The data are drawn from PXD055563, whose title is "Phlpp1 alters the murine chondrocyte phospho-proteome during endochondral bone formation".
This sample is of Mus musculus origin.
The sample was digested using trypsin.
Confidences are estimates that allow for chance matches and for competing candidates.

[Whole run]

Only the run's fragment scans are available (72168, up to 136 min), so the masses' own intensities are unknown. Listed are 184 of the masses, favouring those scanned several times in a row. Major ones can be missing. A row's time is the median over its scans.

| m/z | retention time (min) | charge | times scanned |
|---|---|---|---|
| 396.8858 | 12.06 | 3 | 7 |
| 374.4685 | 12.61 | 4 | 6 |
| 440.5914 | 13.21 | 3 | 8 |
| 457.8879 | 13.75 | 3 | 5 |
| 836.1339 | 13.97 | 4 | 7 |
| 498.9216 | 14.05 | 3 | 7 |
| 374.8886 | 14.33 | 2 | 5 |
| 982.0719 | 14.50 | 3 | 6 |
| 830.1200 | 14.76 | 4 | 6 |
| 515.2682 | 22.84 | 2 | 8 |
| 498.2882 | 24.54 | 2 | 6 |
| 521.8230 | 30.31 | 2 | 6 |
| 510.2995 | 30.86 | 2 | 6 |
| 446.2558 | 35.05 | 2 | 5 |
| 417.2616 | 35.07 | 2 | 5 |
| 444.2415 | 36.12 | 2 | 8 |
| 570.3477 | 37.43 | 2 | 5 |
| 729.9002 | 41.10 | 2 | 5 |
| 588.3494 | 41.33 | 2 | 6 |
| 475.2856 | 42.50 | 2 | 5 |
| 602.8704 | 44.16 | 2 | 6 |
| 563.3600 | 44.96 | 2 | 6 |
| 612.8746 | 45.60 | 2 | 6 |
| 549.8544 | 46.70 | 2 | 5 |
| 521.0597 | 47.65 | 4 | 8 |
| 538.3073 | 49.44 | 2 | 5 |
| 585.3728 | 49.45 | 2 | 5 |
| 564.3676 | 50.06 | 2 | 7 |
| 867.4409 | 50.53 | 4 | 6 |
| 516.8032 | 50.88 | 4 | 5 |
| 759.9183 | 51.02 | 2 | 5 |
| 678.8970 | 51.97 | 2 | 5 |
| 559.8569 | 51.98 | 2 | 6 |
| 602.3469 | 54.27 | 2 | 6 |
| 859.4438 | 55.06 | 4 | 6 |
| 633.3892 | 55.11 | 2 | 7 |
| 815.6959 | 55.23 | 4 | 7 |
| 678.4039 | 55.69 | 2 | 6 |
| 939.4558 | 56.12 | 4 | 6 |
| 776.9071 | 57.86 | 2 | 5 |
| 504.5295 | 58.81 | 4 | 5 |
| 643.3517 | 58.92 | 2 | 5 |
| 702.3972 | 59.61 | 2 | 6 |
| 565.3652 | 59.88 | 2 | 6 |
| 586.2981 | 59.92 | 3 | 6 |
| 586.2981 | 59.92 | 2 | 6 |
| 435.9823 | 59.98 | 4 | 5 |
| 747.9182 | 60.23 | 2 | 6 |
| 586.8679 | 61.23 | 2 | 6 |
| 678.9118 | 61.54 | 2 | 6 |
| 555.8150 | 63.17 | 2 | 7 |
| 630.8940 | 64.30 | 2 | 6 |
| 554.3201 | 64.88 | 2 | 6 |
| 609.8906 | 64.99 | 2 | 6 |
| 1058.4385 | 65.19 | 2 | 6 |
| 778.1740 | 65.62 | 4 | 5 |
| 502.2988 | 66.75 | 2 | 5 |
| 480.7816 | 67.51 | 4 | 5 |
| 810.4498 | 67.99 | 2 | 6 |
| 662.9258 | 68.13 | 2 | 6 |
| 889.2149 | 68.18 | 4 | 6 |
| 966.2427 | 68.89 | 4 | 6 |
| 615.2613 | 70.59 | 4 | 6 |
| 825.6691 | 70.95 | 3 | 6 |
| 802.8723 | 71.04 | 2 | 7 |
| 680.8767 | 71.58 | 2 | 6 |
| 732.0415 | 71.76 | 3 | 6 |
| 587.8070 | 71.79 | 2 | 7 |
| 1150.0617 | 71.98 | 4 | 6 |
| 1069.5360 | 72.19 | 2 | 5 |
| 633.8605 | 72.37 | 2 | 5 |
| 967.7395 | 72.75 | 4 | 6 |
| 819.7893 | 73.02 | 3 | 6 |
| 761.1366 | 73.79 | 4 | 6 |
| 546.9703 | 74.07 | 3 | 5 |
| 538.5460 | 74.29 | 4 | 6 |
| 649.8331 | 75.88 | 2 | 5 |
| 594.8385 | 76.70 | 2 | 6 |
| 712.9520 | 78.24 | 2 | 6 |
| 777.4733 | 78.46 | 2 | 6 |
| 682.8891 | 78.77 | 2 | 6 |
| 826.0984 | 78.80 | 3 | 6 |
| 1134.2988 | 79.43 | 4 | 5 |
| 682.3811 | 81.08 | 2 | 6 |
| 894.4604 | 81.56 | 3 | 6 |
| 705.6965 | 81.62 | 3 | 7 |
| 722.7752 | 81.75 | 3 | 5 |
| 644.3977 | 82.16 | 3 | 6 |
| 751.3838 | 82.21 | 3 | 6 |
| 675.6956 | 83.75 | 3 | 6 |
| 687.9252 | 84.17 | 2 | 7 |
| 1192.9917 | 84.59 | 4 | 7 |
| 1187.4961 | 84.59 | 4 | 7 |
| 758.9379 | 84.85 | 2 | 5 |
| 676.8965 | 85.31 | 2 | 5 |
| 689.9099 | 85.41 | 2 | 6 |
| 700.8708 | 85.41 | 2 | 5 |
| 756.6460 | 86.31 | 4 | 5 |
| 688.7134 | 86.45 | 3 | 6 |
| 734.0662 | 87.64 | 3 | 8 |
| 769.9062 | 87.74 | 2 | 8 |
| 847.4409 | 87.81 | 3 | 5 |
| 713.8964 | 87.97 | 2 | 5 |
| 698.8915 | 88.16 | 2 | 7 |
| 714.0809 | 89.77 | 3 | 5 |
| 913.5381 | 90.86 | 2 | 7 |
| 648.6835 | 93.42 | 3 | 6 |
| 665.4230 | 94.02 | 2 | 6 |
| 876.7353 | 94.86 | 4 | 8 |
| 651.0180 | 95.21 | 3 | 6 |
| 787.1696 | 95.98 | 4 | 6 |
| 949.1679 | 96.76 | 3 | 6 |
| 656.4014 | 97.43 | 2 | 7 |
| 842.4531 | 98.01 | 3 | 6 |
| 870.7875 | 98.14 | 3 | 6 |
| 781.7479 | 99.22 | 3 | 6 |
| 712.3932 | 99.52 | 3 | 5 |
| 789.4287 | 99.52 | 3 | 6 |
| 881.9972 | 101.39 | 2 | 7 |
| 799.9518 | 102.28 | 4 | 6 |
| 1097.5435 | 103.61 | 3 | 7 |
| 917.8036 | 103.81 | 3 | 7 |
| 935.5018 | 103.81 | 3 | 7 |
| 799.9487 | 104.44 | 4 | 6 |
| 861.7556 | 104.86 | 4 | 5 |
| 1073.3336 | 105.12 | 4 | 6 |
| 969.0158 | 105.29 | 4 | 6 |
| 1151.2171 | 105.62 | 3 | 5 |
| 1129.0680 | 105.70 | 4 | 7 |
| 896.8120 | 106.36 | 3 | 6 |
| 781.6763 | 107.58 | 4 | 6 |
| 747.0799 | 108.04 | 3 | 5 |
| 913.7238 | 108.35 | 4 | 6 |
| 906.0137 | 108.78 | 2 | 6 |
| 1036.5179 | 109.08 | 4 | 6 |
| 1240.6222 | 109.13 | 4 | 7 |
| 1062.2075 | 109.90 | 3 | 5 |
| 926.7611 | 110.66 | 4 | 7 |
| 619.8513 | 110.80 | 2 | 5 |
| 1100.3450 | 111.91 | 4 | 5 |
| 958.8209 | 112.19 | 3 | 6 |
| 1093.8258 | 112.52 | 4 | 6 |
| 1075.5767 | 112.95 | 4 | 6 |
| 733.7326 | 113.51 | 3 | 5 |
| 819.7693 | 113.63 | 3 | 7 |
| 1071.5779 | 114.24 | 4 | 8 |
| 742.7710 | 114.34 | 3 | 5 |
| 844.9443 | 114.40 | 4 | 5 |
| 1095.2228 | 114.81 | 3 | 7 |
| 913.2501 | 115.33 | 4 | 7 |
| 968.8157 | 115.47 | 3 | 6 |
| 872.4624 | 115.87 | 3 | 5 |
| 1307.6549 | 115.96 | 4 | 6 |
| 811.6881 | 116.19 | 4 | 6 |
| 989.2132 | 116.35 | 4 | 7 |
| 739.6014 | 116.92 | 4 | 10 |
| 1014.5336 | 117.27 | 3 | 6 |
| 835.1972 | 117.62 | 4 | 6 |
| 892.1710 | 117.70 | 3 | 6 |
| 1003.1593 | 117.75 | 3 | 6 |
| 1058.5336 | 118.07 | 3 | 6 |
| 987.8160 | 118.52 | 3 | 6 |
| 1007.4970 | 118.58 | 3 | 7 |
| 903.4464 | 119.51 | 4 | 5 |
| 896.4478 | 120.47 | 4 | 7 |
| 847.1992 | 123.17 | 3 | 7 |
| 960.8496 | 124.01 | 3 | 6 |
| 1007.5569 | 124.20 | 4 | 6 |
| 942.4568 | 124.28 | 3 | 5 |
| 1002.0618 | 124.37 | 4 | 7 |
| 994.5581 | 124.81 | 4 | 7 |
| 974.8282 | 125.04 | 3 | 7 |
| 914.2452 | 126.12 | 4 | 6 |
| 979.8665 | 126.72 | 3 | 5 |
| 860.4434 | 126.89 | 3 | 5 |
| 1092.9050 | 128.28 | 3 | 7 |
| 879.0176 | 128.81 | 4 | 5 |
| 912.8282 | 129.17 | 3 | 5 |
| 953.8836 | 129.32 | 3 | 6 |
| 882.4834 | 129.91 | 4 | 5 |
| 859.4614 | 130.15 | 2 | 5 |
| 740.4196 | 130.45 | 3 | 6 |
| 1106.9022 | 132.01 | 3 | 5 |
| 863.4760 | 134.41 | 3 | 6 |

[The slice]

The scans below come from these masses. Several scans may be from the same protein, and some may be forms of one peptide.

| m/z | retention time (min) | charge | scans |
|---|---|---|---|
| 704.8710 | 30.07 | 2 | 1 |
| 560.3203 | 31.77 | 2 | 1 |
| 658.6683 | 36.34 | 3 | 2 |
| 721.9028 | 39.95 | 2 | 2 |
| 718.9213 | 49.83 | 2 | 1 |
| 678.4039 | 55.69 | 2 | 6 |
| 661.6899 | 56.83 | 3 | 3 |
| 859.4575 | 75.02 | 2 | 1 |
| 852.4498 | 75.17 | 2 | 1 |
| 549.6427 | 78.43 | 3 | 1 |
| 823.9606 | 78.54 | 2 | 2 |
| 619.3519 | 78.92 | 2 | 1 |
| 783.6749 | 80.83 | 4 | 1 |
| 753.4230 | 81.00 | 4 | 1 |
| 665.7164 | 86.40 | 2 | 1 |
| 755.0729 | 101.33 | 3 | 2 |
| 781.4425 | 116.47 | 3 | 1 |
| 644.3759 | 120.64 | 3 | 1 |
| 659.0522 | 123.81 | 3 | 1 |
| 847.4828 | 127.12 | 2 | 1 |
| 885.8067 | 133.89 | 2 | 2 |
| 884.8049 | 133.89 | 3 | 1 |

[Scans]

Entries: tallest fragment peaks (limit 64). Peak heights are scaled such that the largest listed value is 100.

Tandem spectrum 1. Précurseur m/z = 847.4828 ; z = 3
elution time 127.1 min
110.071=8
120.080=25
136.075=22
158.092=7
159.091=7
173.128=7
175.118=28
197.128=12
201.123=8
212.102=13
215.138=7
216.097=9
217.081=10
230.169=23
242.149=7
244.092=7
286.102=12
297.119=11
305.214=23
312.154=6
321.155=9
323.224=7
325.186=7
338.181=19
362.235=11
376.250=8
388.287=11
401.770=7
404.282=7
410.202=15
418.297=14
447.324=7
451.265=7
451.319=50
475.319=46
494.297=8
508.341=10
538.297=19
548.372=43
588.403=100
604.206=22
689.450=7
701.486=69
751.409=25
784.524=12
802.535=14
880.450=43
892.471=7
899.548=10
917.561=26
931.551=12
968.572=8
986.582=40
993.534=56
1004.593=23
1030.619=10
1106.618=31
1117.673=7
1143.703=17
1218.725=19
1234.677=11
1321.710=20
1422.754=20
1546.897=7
Possible sequences: {"(tmtpro)-GIILTDSLTSQLIENVSIYR via the M+1 peak": "secure"}
From: Low density lipoprotein receptor adapter protein 1 (Ldlrap1, Q8C142)
Assignments:
mz,ion
136.075,immonium Y
158.092,y1-17
173.128,int(SL-28)
175.118,y1
197.128,int(LT-18)
201.123,int(SL)
215.138,int(LT)
216.097,int(SQ)
217.081,int(TD)
242.149,int(QL)
244.092,int(EN)
305.214,tag ion
321.155,y2-17
338.181,y2
362.235,b1
447.324,a2
451.265,y3
475.319,b2
538.297,y4
588.403,b3
701.486,b4
751.409,y6
784.524,b5-18
802.535,b5
880.450,y7
899.548,b6-18
917.561,b6
986.582,b7-18
993.534,y8
1004.593,b7
1106.618,y9
1117.673,b8
1218.725,b9
1234.677,y10
1321.710,y11
1422.754,y12
1546.897,b12

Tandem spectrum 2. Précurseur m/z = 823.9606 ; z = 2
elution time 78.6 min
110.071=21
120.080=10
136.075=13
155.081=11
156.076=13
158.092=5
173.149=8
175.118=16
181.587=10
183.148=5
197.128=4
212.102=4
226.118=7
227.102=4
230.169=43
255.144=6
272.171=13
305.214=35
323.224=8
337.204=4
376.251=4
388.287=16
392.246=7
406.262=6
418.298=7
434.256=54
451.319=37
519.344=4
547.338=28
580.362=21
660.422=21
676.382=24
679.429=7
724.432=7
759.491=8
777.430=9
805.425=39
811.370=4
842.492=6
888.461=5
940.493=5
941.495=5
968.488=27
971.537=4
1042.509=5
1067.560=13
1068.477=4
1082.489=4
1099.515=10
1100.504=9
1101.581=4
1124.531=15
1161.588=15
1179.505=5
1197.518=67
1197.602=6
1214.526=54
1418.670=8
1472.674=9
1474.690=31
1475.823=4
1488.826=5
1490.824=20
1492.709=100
Possible sequences: {"(tmtpro)-ELEEYVEK(tmtpro)": "secure"}
From: Cleavage and polyadenylation specificity factor subunit 2 (Cpsf2, O35218)
Assignments:
mz,ion
136.075,immonium Y
305.214,tag ion
406.262,a1
434.256,b1
451.319,y1
519.344,a2
547.338,b2
580.362,y2
676.382,b3
679.429,y3
777.430,a4
805.425,b4
842.492,y4
940.493,a5
941.495,a5 M+1
968.488,b5
971.537,y5
1067.560,b6

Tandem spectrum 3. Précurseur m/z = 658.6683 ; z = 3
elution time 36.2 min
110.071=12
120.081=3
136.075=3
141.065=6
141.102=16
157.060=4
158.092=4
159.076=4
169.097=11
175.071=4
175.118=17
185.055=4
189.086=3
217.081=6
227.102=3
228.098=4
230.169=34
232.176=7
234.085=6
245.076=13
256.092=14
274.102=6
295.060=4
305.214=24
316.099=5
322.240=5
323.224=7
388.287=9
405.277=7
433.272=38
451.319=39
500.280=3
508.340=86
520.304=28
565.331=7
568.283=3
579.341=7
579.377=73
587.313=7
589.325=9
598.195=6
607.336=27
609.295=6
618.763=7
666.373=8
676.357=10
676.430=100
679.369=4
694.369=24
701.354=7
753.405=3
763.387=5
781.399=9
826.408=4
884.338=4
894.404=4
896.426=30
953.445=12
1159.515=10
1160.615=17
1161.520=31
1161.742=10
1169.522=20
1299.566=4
Possible sequences: {"(tmtpro)-QSSSSDGTDEPAGK(tmtpro)": "secure"}
From: Cotranscriptional regulator ARB2A (Arb2a, Q3TNH5)
Assignments:
mz,ion
141.065,int(GT-18)
141.102,int(PA-28)
157.060,int(SS-18)
159.076,int(GT)
169.097,int(PA)
175.071,int(SS)
189.086,int(TD-28)
217.081,int(TD)
227.102,int(EP)
245.076,int(DE)
256.092,int(DGT-18)
274.102,int(DGT)
305.214,tag ion
405.277,a1
433.272,b1
451.319,y1
508.340,y2
520.304,b2
579.341,a3
579.377,y3
589.325,b3-18
607.336,b3
666.373,a4
676.357,b4-18
676.430,y4
694.369,b4
753.405,a5
763.387,b5-18
781.399,b5
896.426,b6
953.445,b7
1169.522,b9

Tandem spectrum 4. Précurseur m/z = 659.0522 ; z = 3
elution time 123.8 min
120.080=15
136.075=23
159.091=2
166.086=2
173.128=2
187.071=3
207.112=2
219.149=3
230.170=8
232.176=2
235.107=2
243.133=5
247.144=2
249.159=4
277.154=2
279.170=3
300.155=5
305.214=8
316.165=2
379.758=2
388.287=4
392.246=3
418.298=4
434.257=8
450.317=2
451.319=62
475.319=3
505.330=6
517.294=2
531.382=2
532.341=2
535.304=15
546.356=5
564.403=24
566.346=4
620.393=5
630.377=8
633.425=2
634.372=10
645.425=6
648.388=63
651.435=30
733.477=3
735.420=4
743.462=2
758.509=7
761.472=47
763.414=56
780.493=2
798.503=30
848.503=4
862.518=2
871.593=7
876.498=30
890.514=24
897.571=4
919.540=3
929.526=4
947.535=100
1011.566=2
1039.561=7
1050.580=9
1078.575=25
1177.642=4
Possible sequences: {"(tmtpro)-ETLLEGMVFSLK(tmtpro)": "secure"}
From: Low density lipoprotein receptor adapter protein 1 (Ldlrap1, Q8C142)
Assignments:
mz,ion
120.080,immonium F
187.071,int(EG)
207.112,int(FS-28)
219.149,int(VF-28)
235.107,int(FS)
243.133,int(LE)
247.144,int(VF)
300.155,int(LEG)
305.214,tag ion
434.257,b1
451.319,y1
517.294,b2-18
535.304,b2
564.403,y2
620.393,a3
630.377,b3-18
633.425,y3-18
648.388,b3
651.435,y3
733.477,a4
743.462,b4-18
761.472,b4
780.493,y4-18
798.503,y4
862.518,a5
890.514,b5
897.571,y5
919.540,a6
929.526,b6-18
947.535,b6
1050.580,a7
1078.575,b7
1177.642,b8

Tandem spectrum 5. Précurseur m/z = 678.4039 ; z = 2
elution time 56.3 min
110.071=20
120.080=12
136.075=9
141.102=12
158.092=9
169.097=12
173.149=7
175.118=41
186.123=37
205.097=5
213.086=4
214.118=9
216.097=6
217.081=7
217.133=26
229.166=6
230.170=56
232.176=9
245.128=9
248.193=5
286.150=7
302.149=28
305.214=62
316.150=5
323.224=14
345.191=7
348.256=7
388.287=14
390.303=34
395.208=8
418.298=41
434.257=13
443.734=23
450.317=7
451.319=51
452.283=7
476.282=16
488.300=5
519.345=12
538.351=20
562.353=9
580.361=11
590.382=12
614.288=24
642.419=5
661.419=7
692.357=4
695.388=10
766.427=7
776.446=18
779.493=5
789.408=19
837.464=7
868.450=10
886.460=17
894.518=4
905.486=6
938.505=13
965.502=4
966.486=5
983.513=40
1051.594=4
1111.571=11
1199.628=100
Possible sequences: {"(tmtpro)-LTAADEK(tmtpro)": "probable"}
From: Transport and Golgi organization protein 1 homolog (Mia3, Q8BI84) (or a close relative)
Assignments:
mz,ion
305.214,tag ion
390.303,a1
418.298,b1
451.319,y1
519.345,b2
562.353,y2-18
580.361,y2
590.382,b3
661.419,b4
695.388,y3
766.427,y4
776.446,b5
837.464,y5
905.486,b6
938.505,y6

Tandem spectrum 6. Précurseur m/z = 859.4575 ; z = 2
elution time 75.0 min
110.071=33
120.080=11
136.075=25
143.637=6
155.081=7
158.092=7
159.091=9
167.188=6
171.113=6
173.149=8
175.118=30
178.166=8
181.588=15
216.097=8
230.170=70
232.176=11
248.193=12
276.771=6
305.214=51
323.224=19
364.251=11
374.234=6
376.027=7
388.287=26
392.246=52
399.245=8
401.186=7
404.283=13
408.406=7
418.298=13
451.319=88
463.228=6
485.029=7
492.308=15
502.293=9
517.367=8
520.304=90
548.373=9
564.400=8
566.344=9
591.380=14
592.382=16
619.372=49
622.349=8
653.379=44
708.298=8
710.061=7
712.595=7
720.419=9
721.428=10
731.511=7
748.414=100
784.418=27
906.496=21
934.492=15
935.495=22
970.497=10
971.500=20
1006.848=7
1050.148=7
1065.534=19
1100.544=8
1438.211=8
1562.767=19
Possible sequences: {"(tmtpro)-SQVEWMSDK(tmtpro)": "secure"}
From: Cleavage and polyadenylation specificity factor subunit 2 (Cpsf2, O35218)
Assignments:
mz,ion
159.091,immonium W
305.214,tag ion
364.251,a1
392.246,b1
451.319,y1
492.308,a2
502.293,b2-18
520.304,b2
566.344,y2
591.380,a3
619.372,b3
653.379,y3
720.419,a4
748.414,b4
784.418,y4
906.496,a5
934.492,b5
970.497,y5
1065.534,b6

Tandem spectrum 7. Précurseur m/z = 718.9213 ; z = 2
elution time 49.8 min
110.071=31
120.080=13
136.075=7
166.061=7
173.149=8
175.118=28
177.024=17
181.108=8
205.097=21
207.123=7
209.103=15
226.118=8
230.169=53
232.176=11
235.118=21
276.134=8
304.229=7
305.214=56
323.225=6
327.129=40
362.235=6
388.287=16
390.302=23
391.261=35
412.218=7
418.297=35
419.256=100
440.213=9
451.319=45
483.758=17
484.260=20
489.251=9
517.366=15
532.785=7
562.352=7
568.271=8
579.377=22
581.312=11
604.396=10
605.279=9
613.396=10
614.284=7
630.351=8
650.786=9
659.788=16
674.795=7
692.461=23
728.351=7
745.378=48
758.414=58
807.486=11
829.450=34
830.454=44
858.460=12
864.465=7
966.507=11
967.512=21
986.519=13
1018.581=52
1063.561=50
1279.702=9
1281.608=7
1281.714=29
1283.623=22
Possible sequences: {"(tmtpro)-NPNDLQK(tmtpro)": "secure"}
From: Transport and Golgi organization protein 1 homolog (Mia3, Q8BI84)
Assignments:
mz,ion
305.214,tag ion
327.129,int(PND)
391.261,a1
419.256,b1
440.213,int(PNDL)
451.319,y1
562.352,y2-17
568.271,int(PNDLQ)
579.377,y2
630.351,b3
692.461,y3
728.351,b4-17
745.378,b4
807.486,y4
858.460,b5
986.519,b6
1018.581,y6

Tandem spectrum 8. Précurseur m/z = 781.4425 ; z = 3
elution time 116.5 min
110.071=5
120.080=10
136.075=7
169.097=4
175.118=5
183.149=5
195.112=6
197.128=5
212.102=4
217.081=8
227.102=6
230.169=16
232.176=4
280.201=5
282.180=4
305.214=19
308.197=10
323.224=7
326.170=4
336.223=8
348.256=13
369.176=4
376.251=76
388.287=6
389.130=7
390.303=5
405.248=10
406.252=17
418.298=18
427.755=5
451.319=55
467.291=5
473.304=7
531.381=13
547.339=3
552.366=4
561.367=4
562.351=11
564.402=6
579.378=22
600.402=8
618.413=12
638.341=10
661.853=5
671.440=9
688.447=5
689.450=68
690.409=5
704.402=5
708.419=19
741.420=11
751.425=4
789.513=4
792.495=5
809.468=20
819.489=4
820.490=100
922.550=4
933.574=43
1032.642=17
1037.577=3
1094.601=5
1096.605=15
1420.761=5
Possible sequences: {"(tmtpro)-LLSAMLVSEGDLTEQK(tmtpro)": "secure"}
From: Sister chromatid cohesion protein PDS5 homolog A (Pds5a, Q6A026)
Assignments:
mz,ion
217.081,int(SE)
305.214,tag ion
389.130,int(SEGD)
390.303,a1
418.298,b1
451.319,y1
531.381,b2
561.367,y2-18
562.351,y2-17
579.378,y2
600.402,b3-18
618.413,b3
671.440,b4-18
689.450,b4
690.409,y3-18
708.419,y3
792.495,a5
809.468,y4
820.490,b5
922.550,y5
933.574,b6
1032.642,b7
1037.577,y6
1094.601,y7
1420.761,b11

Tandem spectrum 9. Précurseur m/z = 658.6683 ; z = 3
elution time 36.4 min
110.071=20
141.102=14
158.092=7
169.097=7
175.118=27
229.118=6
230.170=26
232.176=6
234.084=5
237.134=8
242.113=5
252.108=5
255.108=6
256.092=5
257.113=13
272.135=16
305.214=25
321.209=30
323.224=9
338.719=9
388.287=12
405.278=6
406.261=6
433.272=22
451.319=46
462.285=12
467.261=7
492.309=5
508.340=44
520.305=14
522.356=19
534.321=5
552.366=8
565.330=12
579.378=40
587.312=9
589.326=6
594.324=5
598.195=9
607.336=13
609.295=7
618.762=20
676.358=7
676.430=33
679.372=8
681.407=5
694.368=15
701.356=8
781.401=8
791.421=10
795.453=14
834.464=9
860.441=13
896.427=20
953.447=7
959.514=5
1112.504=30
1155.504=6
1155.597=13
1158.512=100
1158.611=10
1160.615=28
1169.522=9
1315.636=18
Same precursor as scan 3 and at about the same time. Shared peaks include scan 3's b5, b6, b7, b9, y1, y2, y3 and y4.
Possible sequences: {"(tmtpro)-QSSSSDGTDEPAGK(tmtpro)": "secure"}
From: Cotranscriptional regulator ARB2A (Arb2a, Q3TNH5)
Assignments:
mz,ion
305.214,tag ion
338.719,y4^2
405.278,a1
433.272,b1
451.319,y1
492.309,a2
508.340,y2
520.305,b2
579.378,y3
589.326,b3-18
607.336,b3
676.358,b4-18
676.430,y4
694.368,b4
781.401,b5
896.427,b6
953.447,b7
1169.522,b9

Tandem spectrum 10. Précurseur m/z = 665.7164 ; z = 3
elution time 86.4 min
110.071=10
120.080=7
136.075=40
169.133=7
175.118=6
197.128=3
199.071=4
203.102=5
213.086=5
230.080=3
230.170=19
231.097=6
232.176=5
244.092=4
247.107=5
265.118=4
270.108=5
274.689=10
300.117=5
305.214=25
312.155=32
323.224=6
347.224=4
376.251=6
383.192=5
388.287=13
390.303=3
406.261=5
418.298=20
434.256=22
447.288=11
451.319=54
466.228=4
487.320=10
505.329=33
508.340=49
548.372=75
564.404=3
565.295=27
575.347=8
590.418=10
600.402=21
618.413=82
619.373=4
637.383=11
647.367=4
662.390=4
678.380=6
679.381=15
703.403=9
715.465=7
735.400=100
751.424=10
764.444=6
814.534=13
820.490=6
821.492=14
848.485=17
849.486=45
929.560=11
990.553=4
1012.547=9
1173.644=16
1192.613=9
Possible sequences: {"(tmtpro)-ISIPVDATESEPK(tmtpro) via the M+1 peak": "secure"}
From: Cotranscriptional regulator ARB2A (Arb2a, Q3TNH5)
Assignments:
mz,ion
274.689,y2^2
305.214,tag ion
312.155,int(PVD)
383.192,int(PVDA)
390.303,a1
418.298,b1
451.319,y1
487.320,b2-18
505.329,b2
548.372,y2
590.418,a3
600.402,b3-18
618.413,b3
715.465,b4
764.444,y4
814.534,b5
929.560,b6

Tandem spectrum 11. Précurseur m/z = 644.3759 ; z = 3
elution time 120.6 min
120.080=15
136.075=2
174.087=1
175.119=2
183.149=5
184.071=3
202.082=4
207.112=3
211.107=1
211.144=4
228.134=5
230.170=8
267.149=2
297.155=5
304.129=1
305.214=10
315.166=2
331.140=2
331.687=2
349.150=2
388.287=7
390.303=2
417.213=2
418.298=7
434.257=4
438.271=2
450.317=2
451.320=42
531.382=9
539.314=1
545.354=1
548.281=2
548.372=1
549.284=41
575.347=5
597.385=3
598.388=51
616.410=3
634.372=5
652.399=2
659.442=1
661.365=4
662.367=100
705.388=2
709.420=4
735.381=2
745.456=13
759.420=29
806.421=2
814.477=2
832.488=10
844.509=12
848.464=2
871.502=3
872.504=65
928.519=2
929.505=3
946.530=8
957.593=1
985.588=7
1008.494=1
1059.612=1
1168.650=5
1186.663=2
Possible sequences: {"(tmtpro)-EDLPIINSFFK(tmtpro)": "secure"}
From: Transport and Golgi organization protein 1 homolog (Mia3, Q8BI84)
Assignments:
mz,ion
120.080,immonium F
174.087,int(NS-28)
183.149,int(LP-28)
184.071,int(NS-18)
202.082,int(NS)
211.144,int(LP)
228.134,int(IN)
297.155,int(INS-18)
305.214,tag ion
315.166,int(INS)
331.140,int(NSF-18)
349.150,int(NSF)
434.257,b1
438.271,int(PIIN)
451.320,y1
549.284,b2
598.388,y2
634.372,a3
662.367,b3
745.456,y3
759.420,b4
814.477,y4-18
832.488,y4
844.509,a5
872.504,b5
928.519,y5-18
929.505,y5-17
946.530,y5
957.593,a6
985.588,b6
1059.612,y6
1168.650,b8-18
1186.663,b8

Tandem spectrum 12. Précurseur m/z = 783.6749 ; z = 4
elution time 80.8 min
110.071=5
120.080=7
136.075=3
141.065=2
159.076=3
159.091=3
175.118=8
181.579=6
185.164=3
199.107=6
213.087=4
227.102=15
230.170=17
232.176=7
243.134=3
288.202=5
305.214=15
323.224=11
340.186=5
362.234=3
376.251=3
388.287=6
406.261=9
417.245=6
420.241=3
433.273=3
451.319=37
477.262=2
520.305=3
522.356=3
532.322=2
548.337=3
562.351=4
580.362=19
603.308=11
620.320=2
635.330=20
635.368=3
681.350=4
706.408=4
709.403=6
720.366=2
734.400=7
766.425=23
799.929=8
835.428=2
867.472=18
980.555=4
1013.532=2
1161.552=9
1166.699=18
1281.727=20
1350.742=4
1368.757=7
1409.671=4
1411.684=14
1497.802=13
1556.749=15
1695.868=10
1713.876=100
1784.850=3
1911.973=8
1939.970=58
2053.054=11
Possible sequences: {"(tmtpro)-TNDVK(tmtpro)DSETDPELVITGEEK(tmtpro)": "secure"}
From: Transport and Golgi organization protein 1 homolog (Mia3, Q8BI84)
Assignments:
mz,ion
141.065,int(TG-18)
159.076,int(TG)
199.107,int(PE-28)
213.087,int(DP)
227.102,int(PE)
243.134,int(EL)
305.214,tag ion
340.186,int(PEL)
406.261,b1
451.319,y1
520.305,b2
548.337,int(K(tmtpro)D)
562.351,y2-18
580.362,y2
635.330,b3
635.368,int(K(tmtpro)DS)
706.408,a4
709.403,y3
734.400,b4
766.425,y4
799.929,b9^2
867.472,y5
980.555,y6
1166.699,b5
1281.727,b6
1350.742,b7-18
1368.757,b7
1497.802,b8
1695.868,b10-18
1713.876,b10
1911.973,a12
1939.970,b12
2053.054,b13

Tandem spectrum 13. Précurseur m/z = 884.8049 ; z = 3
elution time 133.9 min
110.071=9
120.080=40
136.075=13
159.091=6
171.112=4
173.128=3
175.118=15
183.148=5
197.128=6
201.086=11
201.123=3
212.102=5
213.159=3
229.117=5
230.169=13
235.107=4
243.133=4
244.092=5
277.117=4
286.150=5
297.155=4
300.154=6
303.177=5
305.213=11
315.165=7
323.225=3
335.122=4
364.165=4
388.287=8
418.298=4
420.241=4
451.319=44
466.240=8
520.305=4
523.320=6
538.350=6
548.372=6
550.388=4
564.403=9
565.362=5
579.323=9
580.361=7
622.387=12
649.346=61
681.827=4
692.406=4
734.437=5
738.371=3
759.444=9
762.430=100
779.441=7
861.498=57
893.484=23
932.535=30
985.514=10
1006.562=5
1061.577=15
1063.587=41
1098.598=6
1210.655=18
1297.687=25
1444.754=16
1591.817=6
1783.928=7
Possible sequences: {"(tmtpro)-GSAEIVAEFFSFGINSILYQR": "secure"}
From: Mitotic spindle assembly checkpoint protein MAD2A (Mad2l1, Q9Z1B5)
Assignments:
mz,ion
120.080,immonium F
136.075,immonium Y
171.112,int(VA)
173.128,int(SI-28)
175.118,y1
201.086,int(AE)
201.123,int(SI)
213.159,int(IV)
235.107,int(FS)
243.133,int(EI)
277.117,int(EF)
286.150,y2-17
297.155,int(INS-18)
300.154,int(VAE)
303.177,y2
305.213,tag ion
315.165,int(INS)
466.240,y3
520.305,b3
579.323,y4
649.346,b4
692.406,y5
734.437,a5
762.430,b5
779.441,y6
861.498,b6
893.484,y7
932.535,b7
1006.562,y8
1061.577,b8
1063.587,y9
1210.655,y10
1297.687,y11
1444.754,y12
1591.817,y13

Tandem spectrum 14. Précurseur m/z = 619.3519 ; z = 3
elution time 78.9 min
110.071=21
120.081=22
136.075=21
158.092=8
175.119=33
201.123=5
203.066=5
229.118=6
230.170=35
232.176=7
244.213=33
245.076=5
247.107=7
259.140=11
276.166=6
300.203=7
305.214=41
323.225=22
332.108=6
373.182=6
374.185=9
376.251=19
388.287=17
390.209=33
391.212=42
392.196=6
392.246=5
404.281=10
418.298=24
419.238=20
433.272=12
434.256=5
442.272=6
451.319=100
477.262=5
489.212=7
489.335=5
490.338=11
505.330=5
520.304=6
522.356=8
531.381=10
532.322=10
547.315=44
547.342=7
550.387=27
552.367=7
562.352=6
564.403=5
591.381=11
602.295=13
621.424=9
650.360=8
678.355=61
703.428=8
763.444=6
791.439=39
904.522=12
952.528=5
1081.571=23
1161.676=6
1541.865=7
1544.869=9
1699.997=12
Possible sequences: {"(tmtpro)-QNMILSDEAVK(tmtpro)": "secure"}
From: Transport and Golgi organization protein 1 homolog (Mia3, Q8BI84)
Assignments:
mz,ion
305.214,tag ion
332.108,int(SDE)
433.272,b1
451.319,y1
547.315,b2
550.387,y2
621.424,y3
650.360,a3
678.355,b3
763.444,a4
791.439,b4
904.522,b5
952.528,y6
1161.676,y8-17

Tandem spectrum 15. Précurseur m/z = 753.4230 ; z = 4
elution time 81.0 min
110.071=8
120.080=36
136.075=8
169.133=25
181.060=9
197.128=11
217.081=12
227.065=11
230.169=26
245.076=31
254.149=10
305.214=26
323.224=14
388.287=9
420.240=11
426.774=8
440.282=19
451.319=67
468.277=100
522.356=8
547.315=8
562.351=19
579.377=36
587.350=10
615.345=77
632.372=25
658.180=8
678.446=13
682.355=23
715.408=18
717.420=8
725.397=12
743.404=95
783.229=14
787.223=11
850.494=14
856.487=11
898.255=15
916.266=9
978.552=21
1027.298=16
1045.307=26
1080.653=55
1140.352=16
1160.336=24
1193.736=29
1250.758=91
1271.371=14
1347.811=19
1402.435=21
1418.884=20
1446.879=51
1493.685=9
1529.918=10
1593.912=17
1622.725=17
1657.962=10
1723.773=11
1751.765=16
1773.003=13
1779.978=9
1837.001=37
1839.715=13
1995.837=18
Possible sequences: {"(tmtpro)-K(tmtpro)DIDLGPVM(ox)EGGPVGAGDVQK(tmtpro)": "secure"}
From: Transport and Golgi organization protein 1 homolog (Mia3, Q8BI84)
Assignments:
mz,ion
254.149,int(GPV)
305.214,tag ion
426.774,b2^2
451.319,y1
562.351,y2-17
579.377,y2
678.446,y3
850.494,y5
978.552,y7
1080.653,b4
1193.736,b5
1250.758,b6
1347.811,b7
1418.884,a8
1446.879,b8
1529.918,b9-64
1593.912,b9
1773.003,b12-64
1779.978,b11
1837.001,b12

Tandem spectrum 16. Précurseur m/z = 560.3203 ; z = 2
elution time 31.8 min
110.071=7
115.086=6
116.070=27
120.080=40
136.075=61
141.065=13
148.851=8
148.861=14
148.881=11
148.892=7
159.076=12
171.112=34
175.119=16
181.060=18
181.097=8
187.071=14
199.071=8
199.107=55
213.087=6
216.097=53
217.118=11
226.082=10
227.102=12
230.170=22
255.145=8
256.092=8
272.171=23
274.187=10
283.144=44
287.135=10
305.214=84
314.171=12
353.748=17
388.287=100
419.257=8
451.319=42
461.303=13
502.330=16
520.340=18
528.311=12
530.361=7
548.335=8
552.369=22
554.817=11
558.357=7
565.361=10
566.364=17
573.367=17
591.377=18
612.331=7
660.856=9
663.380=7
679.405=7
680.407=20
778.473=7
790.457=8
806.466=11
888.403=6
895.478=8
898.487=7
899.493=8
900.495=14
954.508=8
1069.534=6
Possible sequences: {"SQASK(tmtpro)PTP": "probable"}
From: Transport and Golgi organization protein 1 homolog (Mia3, Q8BI84)
Assignments:
mz,ion
116.070,y1
199.071,b2-17
199.107,y2-18
216.097,b2
217.118,y2
287.135,b3
305.214,tag ion
314.171,y3
778.473,a5
806.466,b5

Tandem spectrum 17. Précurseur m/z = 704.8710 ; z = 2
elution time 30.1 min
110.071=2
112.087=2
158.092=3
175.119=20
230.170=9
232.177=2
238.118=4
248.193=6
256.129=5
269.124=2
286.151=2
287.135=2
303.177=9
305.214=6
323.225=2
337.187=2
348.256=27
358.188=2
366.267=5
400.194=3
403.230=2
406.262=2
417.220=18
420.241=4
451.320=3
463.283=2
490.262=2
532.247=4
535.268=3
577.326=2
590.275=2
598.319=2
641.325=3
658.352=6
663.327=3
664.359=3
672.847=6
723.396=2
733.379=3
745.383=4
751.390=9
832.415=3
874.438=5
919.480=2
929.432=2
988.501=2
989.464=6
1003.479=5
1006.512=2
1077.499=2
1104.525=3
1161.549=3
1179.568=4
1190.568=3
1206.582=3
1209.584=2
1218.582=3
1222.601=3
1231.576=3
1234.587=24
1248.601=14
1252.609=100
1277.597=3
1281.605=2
Possible sequences: {"(tmtpro)-TGNSSPASVER": "secure"}
From: Transport and Golgi organization protein 1 homolog (Mia3, Q8BI84)
Assignments:
mz,ion
112.087,immonium R-17
158.092,y1-17
175.119,y1
238.118,int(SPA-18)
256.129,int(SPA)
286.151,y2-18
287.135,y2-17
305.214,tag ion
403.230,y3
406.262,b1
463.283,b2
490.262,y4
577.326,b3
641.325,y6-17
658.352,y6
664.359,b4
723.396,a5
733.379,b5-18
745.383,y7
751.390,b5
832.415,y8
919.480,b7
929.432,y9-17
988.501,b8-18
1003.479,y10
1006.512,b8

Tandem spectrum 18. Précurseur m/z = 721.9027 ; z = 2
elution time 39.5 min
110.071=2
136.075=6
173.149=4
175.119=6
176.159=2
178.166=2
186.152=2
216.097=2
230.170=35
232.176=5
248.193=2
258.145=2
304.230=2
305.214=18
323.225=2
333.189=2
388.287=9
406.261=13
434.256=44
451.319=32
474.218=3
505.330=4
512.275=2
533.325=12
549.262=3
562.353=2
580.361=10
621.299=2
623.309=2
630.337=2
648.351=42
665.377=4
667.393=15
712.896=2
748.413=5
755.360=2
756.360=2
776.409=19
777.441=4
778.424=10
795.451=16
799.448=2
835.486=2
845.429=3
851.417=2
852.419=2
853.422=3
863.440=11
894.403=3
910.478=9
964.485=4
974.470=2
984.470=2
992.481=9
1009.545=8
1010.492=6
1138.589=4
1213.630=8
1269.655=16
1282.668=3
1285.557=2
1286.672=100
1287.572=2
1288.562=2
Possible sequences: {"(tmtpro)-EVDQSEK(tmtpro)": "secure"}
From: SR-related CTD-associated factor 11 (Scaf11, E9PZM7)
Assignments:
mz,ion
216.097,int(QS)
305.214,tag ion
406.261,a1
434.256,b1
451.319,y1
505.330,a2
533.325,b2
562.353,y2-18
580.361,y2
630.337,b3-18
648.351,b3
667.393,y3
712.896,precursor-18^2
748.413,a4
776.409,b4
777.441,y4-18
778.424,y4-17
795.451,y4
845.429,b5-18
863.440,b5
910.478,y5
964.485,a6
974.470,b6-18
992.481,b6
1009.545,y6

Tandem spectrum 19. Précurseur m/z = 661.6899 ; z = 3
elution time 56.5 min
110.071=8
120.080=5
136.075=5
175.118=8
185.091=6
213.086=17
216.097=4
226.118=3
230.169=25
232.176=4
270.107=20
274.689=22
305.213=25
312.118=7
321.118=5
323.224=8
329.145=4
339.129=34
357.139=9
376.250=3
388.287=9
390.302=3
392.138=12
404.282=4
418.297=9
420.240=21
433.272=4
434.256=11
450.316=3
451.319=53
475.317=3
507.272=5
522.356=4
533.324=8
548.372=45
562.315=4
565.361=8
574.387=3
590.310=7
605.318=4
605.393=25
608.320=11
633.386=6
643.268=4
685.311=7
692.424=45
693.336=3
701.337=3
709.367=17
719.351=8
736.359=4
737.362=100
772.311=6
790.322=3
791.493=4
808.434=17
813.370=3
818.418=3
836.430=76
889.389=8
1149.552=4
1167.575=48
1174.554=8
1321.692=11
Possible sequences: {"(tmtpro)-DSTEVPDGSVSGPK(tmtpro)": "secure"}
From: Transport and Golgi organization protein 1 homolog (Mia3, Q8BI84)
Assignments:
mz,ion
185.091,int(PD-28)
213.086,int(PD)
270.107,int(PDG)
274.689,y2^2
305.213,tag ion
357.139,int(PDGS)
420.240,b1
451.319,y1
507.272,b2
548.372,y2
590.310,b3-18
605.393,y3
608.320,b3
692.424,y4
709.367,a4
719.351,b4-18
737.362,b4
791.493,y5
808.434,a5
818.418,b5-18
836.430,b5
1174.554,b9-18

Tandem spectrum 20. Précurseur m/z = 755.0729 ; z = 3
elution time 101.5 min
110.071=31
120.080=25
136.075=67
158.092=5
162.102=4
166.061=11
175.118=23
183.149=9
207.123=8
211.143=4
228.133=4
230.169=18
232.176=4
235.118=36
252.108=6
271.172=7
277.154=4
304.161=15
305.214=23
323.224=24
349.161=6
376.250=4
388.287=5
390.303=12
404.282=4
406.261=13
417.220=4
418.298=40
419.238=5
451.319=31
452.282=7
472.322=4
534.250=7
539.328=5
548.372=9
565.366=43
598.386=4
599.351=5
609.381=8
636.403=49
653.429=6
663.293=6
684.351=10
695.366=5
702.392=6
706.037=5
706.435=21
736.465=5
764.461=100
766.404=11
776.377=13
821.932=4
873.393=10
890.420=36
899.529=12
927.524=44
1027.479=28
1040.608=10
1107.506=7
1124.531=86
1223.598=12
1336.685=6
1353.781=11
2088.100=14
Possible sequences: {"(tmtpro)-IFAQYLVPHNLETEER": "secure"}
From: Sister chromatid cohesion protein PDS5 homolog A (Pds5a, Q6A026)
Assignments:
mz,ion
110.071,immonium H
120.080,immonium F
136.075,immonium Y
158.092,y1-17
175.118,y1
207.123,int(PH-28)
228.133,int(NL)
235.118,int(PH)
252.108,int(HN)
277.154,int(YL)
304.161,y2
305.214,tag ion
349.161,int(PHN)
390.303,a1
418.298,b1
534.250,y4
565.366,b2
636.403,b3
663.293,y5
736.465,a4
764.461,b4
776.377,y6
873.393,y7-17
890.420,y7
899.529,a5
927.524,b5
1027.479,y8
1040.608,b6
1107.506,y9-17
1124.531,y9
1223.598,y10
1336.685,y11

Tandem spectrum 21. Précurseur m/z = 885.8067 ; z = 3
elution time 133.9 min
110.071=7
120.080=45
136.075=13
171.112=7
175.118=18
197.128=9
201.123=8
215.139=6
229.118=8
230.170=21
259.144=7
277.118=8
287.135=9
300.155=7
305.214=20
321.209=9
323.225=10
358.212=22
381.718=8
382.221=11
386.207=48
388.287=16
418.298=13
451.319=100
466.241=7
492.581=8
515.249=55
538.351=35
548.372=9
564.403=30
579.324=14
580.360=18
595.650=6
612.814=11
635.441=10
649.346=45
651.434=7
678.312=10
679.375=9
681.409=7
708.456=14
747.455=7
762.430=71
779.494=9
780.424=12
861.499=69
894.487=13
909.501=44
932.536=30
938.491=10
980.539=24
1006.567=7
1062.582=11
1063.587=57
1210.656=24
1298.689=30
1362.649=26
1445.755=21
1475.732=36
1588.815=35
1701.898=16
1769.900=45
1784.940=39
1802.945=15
Possible sequences: {"(tmtpro)-GSAEIVAEFFSFGINSILYQR via the M+3 peak": "secure"}
From: Mitotic spindle assembly checkpoint protein MAD2A (Mad2l1, Q9Z1B5)
Assignments:
mz,ion
120.080,immonium F
136.075,immonium Y
175.118,y1
300.155,int(VAE)
305.214,tag ion
466.241,y3
579.324,y4
649.346,b4
762.430,b5
861.499,b6
932.536,b7
1006.567,y8
1063.587,y9
1210.656,y10

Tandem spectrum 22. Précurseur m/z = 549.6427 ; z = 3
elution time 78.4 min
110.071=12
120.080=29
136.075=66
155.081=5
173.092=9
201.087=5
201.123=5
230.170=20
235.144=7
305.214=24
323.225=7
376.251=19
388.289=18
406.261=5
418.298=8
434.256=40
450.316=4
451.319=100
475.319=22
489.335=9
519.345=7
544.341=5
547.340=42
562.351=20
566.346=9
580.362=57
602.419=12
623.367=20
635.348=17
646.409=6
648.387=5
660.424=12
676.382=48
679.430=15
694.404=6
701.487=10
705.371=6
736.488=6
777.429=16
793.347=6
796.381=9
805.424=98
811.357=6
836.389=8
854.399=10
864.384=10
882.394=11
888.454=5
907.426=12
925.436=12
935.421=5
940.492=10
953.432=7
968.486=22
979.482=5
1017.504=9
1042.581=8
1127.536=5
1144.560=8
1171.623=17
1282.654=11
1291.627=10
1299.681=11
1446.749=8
Same neutral mass as scan 2, at another charge and at about the same time. Shared peaks include that scan's b1, b2, b3, b4, b5, y1, y2 and y3.
Possible sequences: {"(tmtpro)-ELEEYVEK(tmtpro)": "secure"}
From: Cleavage and polyadenylation specificity factor subunit 2 (Cpsf2, O35218)
Assignments:
mz,ion
136.075,immonium Y
305.214,tag ion
406.261,a1
434.256,b1
451.319,y1
519.345,a2
547.340,b2
562.351,y2-18
580.362,y2
648.387,a3
676.382,b3
679.430,y3
777.429,a4
805.424,b4
940.492,a5
968.486,b5

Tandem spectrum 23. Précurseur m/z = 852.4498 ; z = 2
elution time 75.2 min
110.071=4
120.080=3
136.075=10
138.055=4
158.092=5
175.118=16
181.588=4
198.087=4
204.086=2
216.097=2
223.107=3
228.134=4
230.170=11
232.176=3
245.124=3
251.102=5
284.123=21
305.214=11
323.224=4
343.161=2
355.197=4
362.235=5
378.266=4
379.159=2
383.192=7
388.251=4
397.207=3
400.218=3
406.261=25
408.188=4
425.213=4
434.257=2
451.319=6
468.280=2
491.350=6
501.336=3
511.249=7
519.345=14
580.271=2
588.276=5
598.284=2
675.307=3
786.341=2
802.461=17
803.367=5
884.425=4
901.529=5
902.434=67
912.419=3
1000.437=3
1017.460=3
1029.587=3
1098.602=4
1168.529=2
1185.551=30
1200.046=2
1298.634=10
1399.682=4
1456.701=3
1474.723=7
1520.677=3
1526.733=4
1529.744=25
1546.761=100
Possible sequences: {"(tmtpro)-TLPADVQSYYSR": "secure"}
From: SR-related CTD-associated factor 11 (Scaf11, E9PZM7)
Assignments:
mz,ion
136.075,immonium Y
158.092,y1-17
175.118,y1
198.087,int(QS-18)
216.097,int(QS)
223.107,int(SY-28)
228.134,int(VQ)
245.124,y2-17
251.102,int(SY)
284.123,int(PAD)
305.214,tag ion
343.161,int(DVQ)
378.266,a1
379.159,int(QSY)
383.192,int(PADV)
397.207,int(LPAD)
406.261,b1
408.188,y3-17
425.213,y3
491.350,a2
501.336,b2-18
511.249,int(PADVQ)
519.345,b2
588.276,y4
598.284,int(PADVQS)
675.307,y5
786.341,y6-17
802.461,b5
803.367,y6
884.425,y7-18
901.529,b6
902.434,y7
1000.437,y8-17
1017.460,y8
1029.587,b7
1098.602,b8-18
1168.529,y10-17
1185.551,y10
1298.634,y11

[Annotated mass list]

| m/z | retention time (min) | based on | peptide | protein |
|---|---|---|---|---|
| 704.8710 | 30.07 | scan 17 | (tmtpro)-TGNSSPASVER | Mia3 |
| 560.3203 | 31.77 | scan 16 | SQASK(tmtpro)PTP | Mia3 |
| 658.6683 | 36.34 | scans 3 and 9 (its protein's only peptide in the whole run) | (tmtpro)-QSSSSDGTDEPAGK(tmtpro) | Arb2a (rests on one peptide) |
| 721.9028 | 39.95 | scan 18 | (tmtpro)-EVDQSEK(tmtpro) | Scaf11 |
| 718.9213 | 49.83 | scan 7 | (tmtpro)-NPNDLQK(tmtpro) | Mia3 |
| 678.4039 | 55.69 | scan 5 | (tmtpro)-LTAADEK(tmtpro) | Mia3 (or a close relative) |
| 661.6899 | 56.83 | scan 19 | (tmtpro)-DSTEVPDGSVSGPK(tmtpro) | Mia3 |
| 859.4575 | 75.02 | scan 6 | (tmtpro)-SQVEWMSDK(tmtpro) | Cpsf2 |
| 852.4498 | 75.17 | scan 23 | (tmtpro)-TLPADVQSYYSR | Scaf11 |
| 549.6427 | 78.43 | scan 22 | (tmtpro)-ELEEYVEK(tmtpro) | Cpsf2 |
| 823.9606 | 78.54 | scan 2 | (tmtpro)-ELEEYVEK(tmtpro) | Cpsf2 |
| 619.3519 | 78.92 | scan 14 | (tmtpro)-QNMILSDEAVK(tmtpro) | Mia3 |
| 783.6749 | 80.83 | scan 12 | (tmtpro)-TNDVK(tmtpro)DSETDPELVITGEEK(tmtpro) | Mia3 |
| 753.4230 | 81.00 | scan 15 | (tmtpro)-K(tmtpro)DIDLGPVM(ox)EGGPVGAGDVQK(tmtpro) | Mia3 |
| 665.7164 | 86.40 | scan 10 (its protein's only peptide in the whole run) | (tmtpro)-ISIPVDATESEPK(tmtpro) via the M+1 peak | Arb2a (rests on one peptide) |
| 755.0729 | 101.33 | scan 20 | (tmtpro)-IFAQYLVPHNLETEER | Pds5a |
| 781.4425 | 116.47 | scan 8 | (tmtpro)-LLSAMLVSEGDLTEQK(tmtpro) | Pds5a |
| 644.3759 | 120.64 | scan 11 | (tmtpro)-EDLPIINSFFK(tmtpro) | Mia3 |
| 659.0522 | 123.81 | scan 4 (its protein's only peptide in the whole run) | (tmtpro)-ETLLEGMVFSLK(tmtpro) | Ldlrap1 (rests on one peptide) |
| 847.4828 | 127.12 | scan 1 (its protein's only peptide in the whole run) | (tmtpro)-GIILTDSLTSQLIENVSIYR via the M+1 peak | Ldlrap1 (rests on one peptide) |
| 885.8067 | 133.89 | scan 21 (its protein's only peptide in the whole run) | (tmtpro)-GSAEIVAEFFSFGINSILYQR via the M+3 peak | Mad2l1 (rests on one peptide) |
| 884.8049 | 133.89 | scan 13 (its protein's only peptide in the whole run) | (tmtpro)-GSAEIVAEFFSFGINSILYQR | Mad2l1 (rests on one peptide) |

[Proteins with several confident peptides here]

- Scans 1 and 4: 2 peptides of Low density lipoprotein receptor adapter protein 1 (Ldlrap1, Q8C142). These scans cover residues 39-50 and 95-114 of its 308 residues.
- Scans 2, 6 and 22: 2 peptides of Cleavage and polyadenylation specificity factor subunit 2 (Cpsf2, O35218). These scans cover residues 282-290 and 391-398 of its 782 residues.
- Scans 3, 9 and 10: 2 peptides of Cotranscriptional regulator ARB2A (Arb2a, Q3TNH5). These scans cover residues 122-134 and 214-227 of its 417 residues.
- Scans 5, 7, 11, 12, 14, 15, 16, 17 and 19: 9 peptides of Transport and Golgi organization protein 1 homolog (Mia3, Q8BI84). These scans cover residues 250-260, 435-454, 576-589, 828-834, 901-911, 1134-1154, 1281-1291, 1579-1585 and 1923-1930 of its 1930 residues. 1 of the peptides could also come from a close relative.
- Scans 8 and 20: 2 peptides of Sister chromatid cohesion protein PDS5 homolog A (Pds5a, Q6A026). These scans cover residues 467-482 and 862-877 of its 1332 residues.
- Scans 18 and 23: 2 peptides of SR-related CTD-associated factor 11 (Scaf11, E9PZM7). These scans cover residues 730-736 and 1170-1181 of its 1456 residues.